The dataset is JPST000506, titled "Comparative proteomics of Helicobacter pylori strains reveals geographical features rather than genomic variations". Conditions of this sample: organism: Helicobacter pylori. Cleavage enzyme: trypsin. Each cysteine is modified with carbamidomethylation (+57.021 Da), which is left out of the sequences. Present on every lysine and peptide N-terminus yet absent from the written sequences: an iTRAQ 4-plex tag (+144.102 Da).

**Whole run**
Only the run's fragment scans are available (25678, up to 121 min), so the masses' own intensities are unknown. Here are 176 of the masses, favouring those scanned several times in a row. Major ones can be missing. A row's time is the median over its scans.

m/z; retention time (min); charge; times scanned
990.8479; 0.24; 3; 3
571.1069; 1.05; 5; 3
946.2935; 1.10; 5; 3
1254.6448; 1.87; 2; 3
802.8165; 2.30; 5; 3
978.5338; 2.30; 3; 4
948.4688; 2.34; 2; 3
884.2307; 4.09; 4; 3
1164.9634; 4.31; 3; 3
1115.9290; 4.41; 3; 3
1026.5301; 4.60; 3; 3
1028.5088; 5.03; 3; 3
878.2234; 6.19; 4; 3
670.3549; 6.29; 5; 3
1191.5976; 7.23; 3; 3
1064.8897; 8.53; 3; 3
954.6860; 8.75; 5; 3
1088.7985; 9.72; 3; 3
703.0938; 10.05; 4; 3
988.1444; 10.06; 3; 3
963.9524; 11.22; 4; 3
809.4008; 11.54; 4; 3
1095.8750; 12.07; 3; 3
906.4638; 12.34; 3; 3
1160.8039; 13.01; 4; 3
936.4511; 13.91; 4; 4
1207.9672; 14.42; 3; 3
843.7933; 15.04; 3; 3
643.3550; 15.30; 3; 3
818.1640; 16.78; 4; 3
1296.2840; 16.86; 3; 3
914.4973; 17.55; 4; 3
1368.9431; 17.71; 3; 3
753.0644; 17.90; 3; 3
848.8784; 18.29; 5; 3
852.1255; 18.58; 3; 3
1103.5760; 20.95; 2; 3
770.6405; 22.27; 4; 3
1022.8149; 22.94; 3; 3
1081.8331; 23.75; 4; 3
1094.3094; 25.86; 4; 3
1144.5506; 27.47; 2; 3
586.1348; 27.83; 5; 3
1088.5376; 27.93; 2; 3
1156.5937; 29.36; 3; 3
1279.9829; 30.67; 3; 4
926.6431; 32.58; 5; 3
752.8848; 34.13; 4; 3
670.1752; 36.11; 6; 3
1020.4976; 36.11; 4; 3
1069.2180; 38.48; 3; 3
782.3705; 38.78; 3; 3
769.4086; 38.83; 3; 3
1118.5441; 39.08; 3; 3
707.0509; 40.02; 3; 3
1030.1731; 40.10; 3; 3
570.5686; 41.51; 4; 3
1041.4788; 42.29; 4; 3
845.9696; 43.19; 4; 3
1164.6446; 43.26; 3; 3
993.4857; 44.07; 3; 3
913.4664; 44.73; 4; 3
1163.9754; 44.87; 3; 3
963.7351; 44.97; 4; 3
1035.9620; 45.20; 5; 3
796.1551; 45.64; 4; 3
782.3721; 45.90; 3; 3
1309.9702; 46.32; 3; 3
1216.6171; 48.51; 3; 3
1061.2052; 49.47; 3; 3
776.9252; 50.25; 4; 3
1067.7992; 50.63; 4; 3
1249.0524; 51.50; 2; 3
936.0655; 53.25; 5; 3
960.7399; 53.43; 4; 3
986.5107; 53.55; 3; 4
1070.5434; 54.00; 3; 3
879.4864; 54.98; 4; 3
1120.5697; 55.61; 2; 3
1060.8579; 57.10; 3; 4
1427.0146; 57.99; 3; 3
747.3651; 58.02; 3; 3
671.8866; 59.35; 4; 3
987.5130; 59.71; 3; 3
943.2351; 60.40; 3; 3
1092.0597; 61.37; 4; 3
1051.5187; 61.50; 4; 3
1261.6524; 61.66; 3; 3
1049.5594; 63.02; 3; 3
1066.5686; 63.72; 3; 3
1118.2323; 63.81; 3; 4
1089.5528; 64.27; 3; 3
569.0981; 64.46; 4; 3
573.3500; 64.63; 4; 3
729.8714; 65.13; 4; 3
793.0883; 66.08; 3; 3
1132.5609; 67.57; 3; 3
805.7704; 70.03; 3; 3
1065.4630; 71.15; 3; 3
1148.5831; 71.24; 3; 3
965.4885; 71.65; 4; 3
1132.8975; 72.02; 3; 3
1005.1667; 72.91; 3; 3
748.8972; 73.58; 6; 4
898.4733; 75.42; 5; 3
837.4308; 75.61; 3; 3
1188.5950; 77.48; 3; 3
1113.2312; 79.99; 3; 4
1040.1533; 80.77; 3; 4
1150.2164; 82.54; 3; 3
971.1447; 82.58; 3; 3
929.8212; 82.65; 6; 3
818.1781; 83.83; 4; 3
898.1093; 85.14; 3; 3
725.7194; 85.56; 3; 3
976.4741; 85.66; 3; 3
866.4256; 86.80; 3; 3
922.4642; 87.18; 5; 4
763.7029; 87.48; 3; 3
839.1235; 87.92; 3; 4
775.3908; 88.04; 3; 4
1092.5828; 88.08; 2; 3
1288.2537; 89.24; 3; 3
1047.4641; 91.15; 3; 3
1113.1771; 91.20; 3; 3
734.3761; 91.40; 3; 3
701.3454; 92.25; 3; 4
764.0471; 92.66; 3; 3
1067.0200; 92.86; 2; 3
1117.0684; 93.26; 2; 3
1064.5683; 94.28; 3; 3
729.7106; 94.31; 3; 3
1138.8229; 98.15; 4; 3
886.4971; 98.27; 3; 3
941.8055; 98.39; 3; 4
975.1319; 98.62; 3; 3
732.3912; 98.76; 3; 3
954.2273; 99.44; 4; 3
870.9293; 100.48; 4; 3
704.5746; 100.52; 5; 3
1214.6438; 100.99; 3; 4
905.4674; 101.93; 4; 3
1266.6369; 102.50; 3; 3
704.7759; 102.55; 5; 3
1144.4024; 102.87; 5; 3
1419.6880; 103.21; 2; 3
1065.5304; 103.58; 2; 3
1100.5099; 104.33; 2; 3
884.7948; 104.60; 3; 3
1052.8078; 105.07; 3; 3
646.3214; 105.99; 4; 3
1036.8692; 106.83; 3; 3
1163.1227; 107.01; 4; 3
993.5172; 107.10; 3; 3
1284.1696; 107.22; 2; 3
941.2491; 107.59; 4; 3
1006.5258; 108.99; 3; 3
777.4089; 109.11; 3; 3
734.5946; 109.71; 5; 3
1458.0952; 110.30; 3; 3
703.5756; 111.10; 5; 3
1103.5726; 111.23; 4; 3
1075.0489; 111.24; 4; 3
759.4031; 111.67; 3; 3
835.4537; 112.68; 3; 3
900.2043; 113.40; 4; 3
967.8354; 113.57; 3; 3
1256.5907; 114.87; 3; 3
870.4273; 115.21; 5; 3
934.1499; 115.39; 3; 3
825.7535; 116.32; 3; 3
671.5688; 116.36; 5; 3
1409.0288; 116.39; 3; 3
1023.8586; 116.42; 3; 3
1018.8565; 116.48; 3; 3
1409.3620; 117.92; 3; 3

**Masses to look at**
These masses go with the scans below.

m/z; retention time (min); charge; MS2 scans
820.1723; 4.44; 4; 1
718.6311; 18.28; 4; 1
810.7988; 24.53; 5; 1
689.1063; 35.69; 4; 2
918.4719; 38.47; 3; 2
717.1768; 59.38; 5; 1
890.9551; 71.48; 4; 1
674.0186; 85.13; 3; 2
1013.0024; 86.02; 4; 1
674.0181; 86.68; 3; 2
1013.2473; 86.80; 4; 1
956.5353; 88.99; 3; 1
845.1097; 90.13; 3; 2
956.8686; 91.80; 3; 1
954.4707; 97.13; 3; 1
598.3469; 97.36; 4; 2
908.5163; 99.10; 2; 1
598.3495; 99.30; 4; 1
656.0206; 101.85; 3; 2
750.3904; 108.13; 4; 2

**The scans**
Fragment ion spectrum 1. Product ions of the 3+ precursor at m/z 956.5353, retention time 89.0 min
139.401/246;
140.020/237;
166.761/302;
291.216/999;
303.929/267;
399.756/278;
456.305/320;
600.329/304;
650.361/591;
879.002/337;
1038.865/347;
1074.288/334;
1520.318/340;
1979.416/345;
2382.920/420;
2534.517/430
Hits:
1) GKPNIIVLTMDDLGYGQLPFDK with an M+1 precursor - 60%
Fragment matches: 291.216 = y1 | 399.756 = b5++ | 456.305 = b6++ | 650.361 = y4

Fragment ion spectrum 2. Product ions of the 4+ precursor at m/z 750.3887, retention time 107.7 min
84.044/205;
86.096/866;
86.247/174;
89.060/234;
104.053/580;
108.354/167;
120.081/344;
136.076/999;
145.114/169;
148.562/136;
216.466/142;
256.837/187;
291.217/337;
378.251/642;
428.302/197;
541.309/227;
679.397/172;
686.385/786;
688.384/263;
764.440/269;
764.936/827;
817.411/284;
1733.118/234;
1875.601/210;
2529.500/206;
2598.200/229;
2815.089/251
Hits:
1) GLIEEM[+15.9949]ASAYEDPKEVIEFYSK with an M+2 precursor - 90%
Fragment matches: 84.044 = imm E-H2O | 86.096 = imm L/I | 104.053 = imm M | 120.081 = imm F | 136.076 = imm Y | 291.217 = y1 | 378.251 = y2 | 428.302 = b3 | 541.309 = y3 | 686.385 = b5 | 688.384 = y4 | 764.440 = y10++ | 764.936 = y10++ isotope | 817.411 = y5

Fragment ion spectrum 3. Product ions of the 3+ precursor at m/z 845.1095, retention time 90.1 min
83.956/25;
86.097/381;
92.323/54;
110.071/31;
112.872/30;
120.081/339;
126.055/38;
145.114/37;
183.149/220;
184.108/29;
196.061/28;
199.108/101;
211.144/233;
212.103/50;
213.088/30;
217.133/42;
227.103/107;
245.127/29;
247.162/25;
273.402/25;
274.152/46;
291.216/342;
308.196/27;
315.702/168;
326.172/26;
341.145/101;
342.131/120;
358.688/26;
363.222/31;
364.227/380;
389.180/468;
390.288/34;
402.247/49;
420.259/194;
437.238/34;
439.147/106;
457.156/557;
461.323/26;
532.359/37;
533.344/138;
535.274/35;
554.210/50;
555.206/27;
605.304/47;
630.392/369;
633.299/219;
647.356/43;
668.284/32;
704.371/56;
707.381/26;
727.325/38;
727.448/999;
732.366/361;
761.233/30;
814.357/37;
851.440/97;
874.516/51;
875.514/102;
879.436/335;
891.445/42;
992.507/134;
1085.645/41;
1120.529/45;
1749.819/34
Hits:
1) EDPFVFIPEDDPLFPPIEK with an M+1 precursor - 99%
Fragment matches: 86.097 = imm L/I | 120.081 = imm F | 183.149 = internal-IP-CO | 199.108 = internal-PE-CO | 211.144 = internal-IP | 213.088 = internal-DP | 217.133 = internal-PF-CO | 227.103 = internal-PE | 245.127 = internal-PF | 274.152 = b1 | 291.216 = y1 | 308.196 = internal-PPI | 315.702 = y4++ | 326.172 = internal-DPL | 342.131 = internal-PED | 364.227 = y5++ | 389.180 = b2 | 402.247 = y2-H2O | 420.259 = y2 | 437.238 = internal-PPIE | 457.156 = internal-PEDD | 533.344 = y3 | 554.210 = internal-PEDDP | 605.304 = a4 | 630.392 = y4 | 633.299 = b4 | 704.371 = a5 | 727.448 = y5 | 732.366 = b5 | 851.440 = a6 | 874.516 = y6 | 875.514 = y6 isotope | 879.436 = b6

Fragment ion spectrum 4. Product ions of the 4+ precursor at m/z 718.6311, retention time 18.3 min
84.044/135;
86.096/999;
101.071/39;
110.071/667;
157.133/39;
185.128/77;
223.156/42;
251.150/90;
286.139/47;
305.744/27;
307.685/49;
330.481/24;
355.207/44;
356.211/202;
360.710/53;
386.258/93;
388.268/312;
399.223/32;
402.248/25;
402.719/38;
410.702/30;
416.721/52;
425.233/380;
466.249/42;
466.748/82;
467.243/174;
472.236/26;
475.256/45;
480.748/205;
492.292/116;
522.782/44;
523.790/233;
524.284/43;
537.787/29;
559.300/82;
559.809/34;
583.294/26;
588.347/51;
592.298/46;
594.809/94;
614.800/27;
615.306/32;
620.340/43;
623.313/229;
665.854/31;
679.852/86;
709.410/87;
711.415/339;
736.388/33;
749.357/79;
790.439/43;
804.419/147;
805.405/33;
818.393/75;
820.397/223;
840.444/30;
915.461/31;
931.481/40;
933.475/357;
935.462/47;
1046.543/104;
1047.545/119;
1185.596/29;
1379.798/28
Hits: no reliable match

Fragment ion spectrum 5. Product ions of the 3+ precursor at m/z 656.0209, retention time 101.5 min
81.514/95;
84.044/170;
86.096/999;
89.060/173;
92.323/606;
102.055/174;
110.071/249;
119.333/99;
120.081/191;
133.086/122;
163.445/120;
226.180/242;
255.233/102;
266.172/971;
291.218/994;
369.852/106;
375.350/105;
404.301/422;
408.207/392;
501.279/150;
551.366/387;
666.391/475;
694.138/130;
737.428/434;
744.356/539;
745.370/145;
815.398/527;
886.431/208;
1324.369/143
Hits:
1) NELNEAAETLAN[+0.9840]FLK - 90%
Fragment matches: 84.044 = imm E-H2O | 86.096 = imm L/I | 102.055 = imm E | 120.081 = imm F | 291.218 = y1 | 404.301 = y2 | 501.279 = b3 | 551.366 = y3 | 666.391 = y4 | 737.428 = y5 | 744.356 = b5 | 815.398 = b6 | 886.431 = b7

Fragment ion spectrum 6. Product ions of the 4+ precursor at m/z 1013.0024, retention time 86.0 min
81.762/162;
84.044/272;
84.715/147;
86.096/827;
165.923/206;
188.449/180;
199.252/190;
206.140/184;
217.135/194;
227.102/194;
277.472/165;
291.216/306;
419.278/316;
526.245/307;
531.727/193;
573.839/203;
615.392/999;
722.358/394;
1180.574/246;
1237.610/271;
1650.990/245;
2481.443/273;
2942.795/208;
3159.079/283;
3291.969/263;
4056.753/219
Hits:
1) YSMPVPMMNIINGGEHADNNVDIQEFMIQPVGAK with an M+1 precursor - 30%
2) YSMPVPMMNIIN[+0.9840]GGEHADNNVDIQEFMIQPVGAK - 15%
The 1 Da shift has two readings: isotope or deamidation.
Fragment matches under the best match: 84.044 = imm E-H2O | 86.096 = imm L/I | 291.216 = y1 | 419.278 = y3 | 526.245 = b3 | 615.392 = y5 | 722.358 = b5

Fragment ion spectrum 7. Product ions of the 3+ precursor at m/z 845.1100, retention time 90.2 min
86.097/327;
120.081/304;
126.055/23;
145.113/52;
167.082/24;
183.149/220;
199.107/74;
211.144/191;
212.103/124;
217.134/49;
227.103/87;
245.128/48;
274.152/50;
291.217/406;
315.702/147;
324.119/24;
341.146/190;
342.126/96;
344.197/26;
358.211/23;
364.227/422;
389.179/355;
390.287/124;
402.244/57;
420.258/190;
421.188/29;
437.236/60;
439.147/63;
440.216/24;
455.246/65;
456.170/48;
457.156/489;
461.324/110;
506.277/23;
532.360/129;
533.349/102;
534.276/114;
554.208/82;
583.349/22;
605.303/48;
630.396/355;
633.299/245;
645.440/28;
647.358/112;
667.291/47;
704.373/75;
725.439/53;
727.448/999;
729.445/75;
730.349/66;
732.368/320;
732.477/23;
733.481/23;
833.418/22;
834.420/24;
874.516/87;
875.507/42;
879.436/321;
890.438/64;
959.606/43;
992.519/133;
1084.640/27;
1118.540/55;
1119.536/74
Hits:
1) EDPFVFIPEDDPLFPPIEK with an M+1 precursor - 99%
Fragment matches: 86.097 = imm L/I | 120.081 = imm F | 183.149 = internal-IP-CO | 199.107 = internal-PE-CO | 211.144 = internal-IP | 217.134 = internal-PF-CO | 227.103 = internal-PE | 245.128 = internal-PF | 274.152 = b1 | 291.217 = y1 | 315.702 = y4++ | 344.197 = internal-PFV | 358.211 = internal-FIP | 364.227 = y5++ | 389.179 = b2 | 402.244 = y2-H2O | 420.258 = y2 | 457.156 = internal-PEDD | 554.208 = internal-PEDDP | 605.303 = a4 | 630.396 = y4 | 633.299 = b4 | 667.291 = internal-PEDDPL | 704.373 = a5 | 727.448 = y5 | 732.368 = b5 | 874.516 = y6 | 879.436 = b6 | 992.519 = b7

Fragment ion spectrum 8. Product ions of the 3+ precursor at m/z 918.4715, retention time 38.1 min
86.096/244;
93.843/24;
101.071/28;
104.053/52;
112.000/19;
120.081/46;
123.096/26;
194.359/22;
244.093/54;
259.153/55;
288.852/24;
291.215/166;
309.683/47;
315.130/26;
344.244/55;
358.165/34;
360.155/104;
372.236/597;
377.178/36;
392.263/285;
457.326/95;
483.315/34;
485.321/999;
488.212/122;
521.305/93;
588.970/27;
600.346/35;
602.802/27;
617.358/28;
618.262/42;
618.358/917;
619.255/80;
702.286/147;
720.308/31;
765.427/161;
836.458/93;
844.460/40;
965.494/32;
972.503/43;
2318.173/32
Hits:
1) NLIPFDQMTIEDLNEAFPETK - 99%
Fragment matches: 86.096 = imm L/I | 101.071 = imm Q | 104.053 = imm M | 120.081 = imm F | 244.093 = internal-DQ | 259.153 = b1 | 291.215 = y1 | 309.683 = y4++ | 315.130 = internal-NEA | 344.244 = a2 | 360.155 = internal-PFD | 372.236 = b2 | 392.263 = y2 | 457.326 = a3 | 485.321 = b3 | 488.212 = internal-PFDQ | 521.305 = y3 | 600.346 = y4-H2O | 618.358 = y4 | 619.255 = internal-PFDQM | 720.308 = internal-PFDQMT | 765.427 = y5 | 836.458 = y6

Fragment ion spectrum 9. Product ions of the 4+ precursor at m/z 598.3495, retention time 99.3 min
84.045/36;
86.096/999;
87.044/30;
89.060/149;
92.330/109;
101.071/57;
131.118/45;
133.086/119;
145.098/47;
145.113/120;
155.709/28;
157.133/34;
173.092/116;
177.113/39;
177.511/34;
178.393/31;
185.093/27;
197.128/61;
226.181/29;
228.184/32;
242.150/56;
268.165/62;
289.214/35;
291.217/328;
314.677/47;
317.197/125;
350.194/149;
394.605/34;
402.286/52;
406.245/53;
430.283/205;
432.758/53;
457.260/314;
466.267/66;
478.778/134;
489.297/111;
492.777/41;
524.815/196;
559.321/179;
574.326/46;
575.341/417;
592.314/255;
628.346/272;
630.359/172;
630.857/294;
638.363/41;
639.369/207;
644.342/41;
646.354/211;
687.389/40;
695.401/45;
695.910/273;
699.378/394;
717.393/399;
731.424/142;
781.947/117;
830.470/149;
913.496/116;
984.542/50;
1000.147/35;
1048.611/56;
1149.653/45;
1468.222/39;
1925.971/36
Hits:
1) EEQIVQLLNSVQAKNDK with an M+2 precursor - 40%
2) EEQIVQLLNSVQAKN[+0.9840]DK with an M+1 precursor - 25%
The 1 Da shift has two readings: isotope or deamidation.
Fragment matches under the best match: 84.045 = imm E-H2O | 86.096 = imm L/I | 101.071 = imm Q | 291.217 = y1 | 406.245 = y2 | 644.342 = b4

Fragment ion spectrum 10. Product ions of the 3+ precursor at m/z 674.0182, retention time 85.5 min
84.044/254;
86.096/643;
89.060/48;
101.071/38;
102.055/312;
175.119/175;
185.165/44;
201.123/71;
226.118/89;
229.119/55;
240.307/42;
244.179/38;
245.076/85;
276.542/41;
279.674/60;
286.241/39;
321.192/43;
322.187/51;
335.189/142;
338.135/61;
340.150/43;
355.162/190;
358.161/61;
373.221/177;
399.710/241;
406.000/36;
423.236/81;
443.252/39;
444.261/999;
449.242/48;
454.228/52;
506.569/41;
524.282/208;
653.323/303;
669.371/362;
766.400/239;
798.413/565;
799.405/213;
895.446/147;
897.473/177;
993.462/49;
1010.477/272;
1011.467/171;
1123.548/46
Hits:
1) VEAPQEVIDELETTFR - 99%
Fragment matches: 84.044 = imm E-H2O | 86.096 = imm L/I | 101.071 = imm Q | 102.055 = imm E | 175.119 = y1 | 201.123 = internal-EV-CO | 226.118 = internal-PQ | 229.119 = internal-EV | 244.179 = b1 | 245.076 = internal-DE | 322.187 = y2 | 340.150 = internal-IDE-H2O | 355.162 = internal-PQE | 358.161 = internal-IDE | 373.221 = b2 | 423.236 = y3 | 444.261 = b3 | 454.228 = internal-PQEV | 524.282 = y4 | 653.323 = y5 | 669.371 = b5 | 766.400 = y6 | 798.413 = b6 | 895.446 = y7 | 897.473 = b7 | 993.462 = y8-NH3 | 1010.477 = y8 | 1123.548 = y9

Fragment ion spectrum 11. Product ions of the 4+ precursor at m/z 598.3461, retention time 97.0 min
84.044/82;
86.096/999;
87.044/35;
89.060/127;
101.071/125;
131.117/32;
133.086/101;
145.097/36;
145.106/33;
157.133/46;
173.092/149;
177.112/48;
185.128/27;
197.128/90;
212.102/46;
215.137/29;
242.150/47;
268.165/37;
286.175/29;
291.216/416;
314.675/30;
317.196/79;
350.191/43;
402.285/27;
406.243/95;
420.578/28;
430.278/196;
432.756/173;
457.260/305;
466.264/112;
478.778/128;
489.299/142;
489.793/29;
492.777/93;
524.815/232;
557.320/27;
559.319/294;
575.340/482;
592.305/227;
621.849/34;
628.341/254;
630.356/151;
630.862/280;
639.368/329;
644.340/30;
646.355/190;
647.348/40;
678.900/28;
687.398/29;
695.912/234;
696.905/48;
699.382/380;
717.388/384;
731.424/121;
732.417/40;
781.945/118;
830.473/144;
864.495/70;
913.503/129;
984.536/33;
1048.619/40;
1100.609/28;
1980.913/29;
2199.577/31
Hits:
1) EEQIVQLLNSVQAKNDK with an M+2 precursor - 45%
2) EEQIVQLLNSVQAKN[+0.9840]DK with an M+1 precursor - 30%
The 1 Da shift has two readings: isotope or deamidation.
Fragment matches under the best match: 84.044 = imm E-H2O | 86.096 = imm L/I | 101.071 = imm Q | 291.216 = y1 | 406.243 = y2 | 644.340 = b4 | 864.495 = y13-NH3++

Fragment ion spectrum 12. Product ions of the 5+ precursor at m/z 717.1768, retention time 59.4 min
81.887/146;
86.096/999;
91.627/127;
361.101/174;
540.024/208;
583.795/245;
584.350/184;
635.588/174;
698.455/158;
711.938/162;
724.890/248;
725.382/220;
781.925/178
Hits:
1) LSPAYSLGSLTGASPCQSPCVQRKLSSGDLR with an M+1 precursor - 55%
Fragment matches: 86.096 = imm L/I | 781.925 = y12++

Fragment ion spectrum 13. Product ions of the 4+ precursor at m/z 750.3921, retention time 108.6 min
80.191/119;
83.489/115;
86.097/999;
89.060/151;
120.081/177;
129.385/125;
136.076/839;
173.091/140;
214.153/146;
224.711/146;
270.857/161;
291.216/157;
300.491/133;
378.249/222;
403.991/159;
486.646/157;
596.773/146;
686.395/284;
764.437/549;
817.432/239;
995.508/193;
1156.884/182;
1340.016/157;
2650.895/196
Hits:
1) GLIEEM[+15.9949]ASAYEDPKEVIEFYSK with an M+2 precursor - 60%
Fragment matches: 86.097 = imm L/I | 120.081 = imm F | 136.076 = imm Y | 291.216 = y1 | 378.249 = y2 | 686.395 = b5 | 764.437 = y10++ | 817.432 = y5

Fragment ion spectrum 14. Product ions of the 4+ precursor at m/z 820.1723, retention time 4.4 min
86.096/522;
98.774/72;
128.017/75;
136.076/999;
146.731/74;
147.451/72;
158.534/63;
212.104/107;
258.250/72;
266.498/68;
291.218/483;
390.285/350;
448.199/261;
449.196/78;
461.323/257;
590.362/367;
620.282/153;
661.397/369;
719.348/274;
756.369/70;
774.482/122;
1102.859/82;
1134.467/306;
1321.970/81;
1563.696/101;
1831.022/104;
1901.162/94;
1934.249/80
Hits:
1) GMNTAVGDEGGYAPNLGSNAEALAVIAEAVK - 60%
Fragment matches: 86.096 = imm L/I | 136.076 = imm Y | 212.104 = internal-PN | 291.218 = y1 | 390.285 = y2 | 461.323 = y3 | 590.362 = y4 | 661.397 = y5 | 774.482 = y6

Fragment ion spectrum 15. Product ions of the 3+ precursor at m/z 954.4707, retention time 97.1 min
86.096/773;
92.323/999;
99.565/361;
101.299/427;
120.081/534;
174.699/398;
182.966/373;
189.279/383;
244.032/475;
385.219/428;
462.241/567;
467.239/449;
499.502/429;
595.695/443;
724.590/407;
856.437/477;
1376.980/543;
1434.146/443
Hits: no reliable match

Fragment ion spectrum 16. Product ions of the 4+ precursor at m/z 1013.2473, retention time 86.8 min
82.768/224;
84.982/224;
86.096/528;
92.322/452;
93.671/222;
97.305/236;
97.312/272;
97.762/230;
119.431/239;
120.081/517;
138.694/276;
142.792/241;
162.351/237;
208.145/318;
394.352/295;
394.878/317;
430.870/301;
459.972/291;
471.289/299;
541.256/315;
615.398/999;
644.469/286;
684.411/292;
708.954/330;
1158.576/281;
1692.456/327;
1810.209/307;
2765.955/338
Hits:
1) YSMPVPMMNIIN[+0.9840]GGEHADNNVDIQEFMIQPVGAK with an M+1 precursor - 30%
2) YSMPVPMMNIINGGEHADNNVDIQEFMIQPVGAK with an M+2 precursor - 5%
3) YSMPVPMMNIINGGEHADN[+0.9840]NVDIQEFMIQPVGAK with an M+1 precursor - 5%
4) YSMPVPMMNIINGGEHADNN[+0.9840]VDIQEFMIQPVGAK with an M+1 precursor - 5%
The 1 Da shift has two readings: isotope or deamidation.
Fragment matches under the best match: 86.096 = imm L/I | 120.081 = imm F | 615.398 = y5

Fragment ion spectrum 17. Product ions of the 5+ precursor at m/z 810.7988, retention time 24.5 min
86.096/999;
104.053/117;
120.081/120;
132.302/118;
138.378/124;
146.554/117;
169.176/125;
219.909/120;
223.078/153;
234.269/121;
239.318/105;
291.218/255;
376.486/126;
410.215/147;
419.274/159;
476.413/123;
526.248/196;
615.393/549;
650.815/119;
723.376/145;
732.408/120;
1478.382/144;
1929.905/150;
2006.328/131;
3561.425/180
Hits:
1) YSMPVPMMNIIN[+0.9840]GGEHADNNVDIQEFMIQPVGAK with an M+1 precursor - 30%
2) YSMPVPMMNIINGGEHADNNVDIQEFMIQPVGAK with an M+2 precursor - 5%
3) YSMPVPMMNIINGGEHADN[+0.9840]NVDIQEFMIQPVGAK with an M+1 precursor - 5%
4) YSMPVPMMNIINGGEHADNN[+0.9840]VDIQEFMIQPVGAK with an M+1 precursor - 5%
The 1 Da shift has two readings: isotope or deamidation.
Fragment matches under the best match: 86.096 = imm L/I | 104.053 = imm M | 120.081 = imm F | 291.218 = y1 | 419.274 = y3 | 526.248 = b3 | 615.393 = y5

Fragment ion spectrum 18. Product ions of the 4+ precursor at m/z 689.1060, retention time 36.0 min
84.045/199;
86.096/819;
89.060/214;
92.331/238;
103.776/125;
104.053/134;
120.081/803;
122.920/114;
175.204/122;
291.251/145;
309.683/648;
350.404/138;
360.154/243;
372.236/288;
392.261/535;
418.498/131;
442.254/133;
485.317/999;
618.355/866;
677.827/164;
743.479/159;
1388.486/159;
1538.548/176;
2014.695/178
The same neutral mass as scan 8, at another charge, but 2 min earlier. Recurring here: that scan's b2, b3, y2, y4 and y4++.
Hits:
1) NLIPFDQMTIEDLNEAFPETK - 60%
Fragment matches: 84.045 = imm E-H2O | 86.096 = imm L/I | 104.053 = imm M | 120.081 = imm F | 309.683 = y4++ | 360.154 = internal-PFD | 372.236 = b2 | 392.261 = y2 | 485.317 = b3 | 618.355 = y4

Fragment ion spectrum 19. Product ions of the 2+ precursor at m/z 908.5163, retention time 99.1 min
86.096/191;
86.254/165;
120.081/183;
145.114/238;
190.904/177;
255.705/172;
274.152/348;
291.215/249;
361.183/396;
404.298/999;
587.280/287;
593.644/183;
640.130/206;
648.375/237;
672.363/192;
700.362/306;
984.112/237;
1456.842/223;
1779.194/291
Hits:
1) ESPELLELIEDLK - 99%
Fragment matches: 86.096 = imm L/I | 274.152 = b1 | 291.215 = y1 | 361.183 = b2 | 404.298 = y2 | 587.280 = b4 | 700.362 = b5

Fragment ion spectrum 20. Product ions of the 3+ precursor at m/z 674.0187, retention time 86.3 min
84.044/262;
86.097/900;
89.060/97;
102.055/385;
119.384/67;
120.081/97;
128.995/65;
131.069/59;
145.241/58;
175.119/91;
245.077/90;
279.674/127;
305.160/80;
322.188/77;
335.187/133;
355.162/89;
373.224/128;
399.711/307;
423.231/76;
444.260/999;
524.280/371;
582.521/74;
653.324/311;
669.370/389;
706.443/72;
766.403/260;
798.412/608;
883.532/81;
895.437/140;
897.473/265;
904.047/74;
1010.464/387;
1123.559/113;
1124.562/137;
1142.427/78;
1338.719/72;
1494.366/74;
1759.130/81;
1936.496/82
Same precursor as scan 10. Recurring here: that scan's y2, y3, y4, y5, y6, y7, y8 and y9.
Hits:
1) VEAPQEVIDELETTFR - 99%
Fragment matches: 84.044 = imm E-H2O | 86.097 = imm L/I | 102.055 = imm E | 120.081 = imm F | 175.119 = y1 | 245.077 = internal-DE | 305.160 = y2-NH3 | 322.188 = y2 | 355.162 = internal-PQE | 373.224 = b2 | 423.231 = y3 | 444.260 = b3 | 524.280 = y4 | 653.324 = y5 | 669.370 = b5 | 766.403 = y6 | 798.412 = b6 | 895.437 = y7 | 897.473 = b7 | 1010.464 = y8 | 1123.559 = y9 | 1124.562 = y9 isotope

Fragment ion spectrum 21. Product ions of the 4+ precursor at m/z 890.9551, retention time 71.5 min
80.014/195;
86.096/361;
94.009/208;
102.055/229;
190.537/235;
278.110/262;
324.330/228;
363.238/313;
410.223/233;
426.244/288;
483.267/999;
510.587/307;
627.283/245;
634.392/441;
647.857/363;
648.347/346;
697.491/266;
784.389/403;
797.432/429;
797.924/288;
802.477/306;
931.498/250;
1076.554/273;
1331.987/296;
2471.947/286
Hits:
1) ILHTLLASGEDALDFTQESEPSYISDVGPPGR with an M+2 precursor - 60%
Fragment matches: 86.096 = imm L/I | 102.055 = imm E | 426.244 = y4 | 483.267 = y5 | 647.857 = b11++ | 784.389 = y8 | 797.432 = b14++

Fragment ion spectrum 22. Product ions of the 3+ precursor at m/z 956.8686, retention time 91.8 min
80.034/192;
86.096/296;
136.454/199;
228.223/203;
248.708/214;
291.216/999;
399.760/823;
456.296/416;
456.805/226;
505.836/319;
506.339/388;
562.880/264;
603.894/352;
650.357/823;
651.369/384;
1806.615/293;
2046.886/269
Hits:
1) GKPNIIVLTMDDLGYGQLPFDK with an M+2 precursor - 60%
Fragment matches: 86.096 = imm L/I | 291.216 = y1 | 399.760 = b5++ | 456.296 = b6++ | 505.836 = b7++ | 506.339 = b7++ isotope | 603.894 = b9-H2O++

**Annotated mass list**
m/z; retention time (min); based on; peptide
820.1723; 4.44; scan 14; GMNTAVGDEGGYAPNLGSNAEALAVIAEAVK (uncertain)
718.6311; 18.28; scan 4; unlabelled
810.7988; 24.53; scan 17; YSMPVPMMNIIN[+0.9840]GGEHADNNVDIQEFMIQPVGAK with an M+1 precursor (only a guess)
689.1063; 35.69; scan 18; NLIPFDQMTIEDLNEAFPETK (uncertain)
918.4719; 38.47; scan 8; NLIPFDQMTIEDLNEAFPETK
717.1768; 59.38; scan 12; LSPAYSLGSLTGASPCQSPCVQRKLSSGDLR with an M+1 precursor (uncertain)
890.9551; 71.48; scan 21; ILHTLLASGEDALDFTQESEPSYISDVGPPGR with an M+2 precursor (uncertain)
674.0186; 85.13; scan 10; VEAPQEVIDELETTFR
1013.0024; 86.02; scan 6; YSMPVPMMNIINGGEHADNNVDIQEFMIQPVGAK with an M+1 precursor (only a guess)
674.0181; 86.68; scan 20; VEAPQEVIDELETTFR
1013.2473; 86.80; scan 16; YSMPVPMMNIIN[+0.9840]GGEHADNNVDIQEFMIQPVGAK with an M+1 precursor (only a guess)
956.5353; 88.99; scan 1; GKPNIIVLTMDDLGYGQLPFDK with an M+1 precursor (uncertain)
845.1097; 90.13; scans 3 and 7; EDPFVFIPEDDPLFPPIEK with an M+1 precursor
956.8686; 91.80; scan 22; GKPNIIVLTMDDLGYGQLPFDK with an M+2 precursor (uncertain)
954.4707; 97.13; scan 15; unlabelled
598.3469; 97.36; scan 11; EEQIVQLLNSVQAKNDK with an M+2 precursor (only a guess)
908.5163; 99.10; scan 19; ESPELLELIEDLK
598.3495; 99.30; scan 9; EEQIVQLLNSVQAKNDK with an M+2 precursor (only a guess)
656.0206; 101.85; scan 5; NELNEAAETLAN[+0.9840]FLK
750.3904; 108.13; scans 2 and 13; GLIEEM[+15.9949]ASAYEDPKEVIEFYSK with an M+2 precursor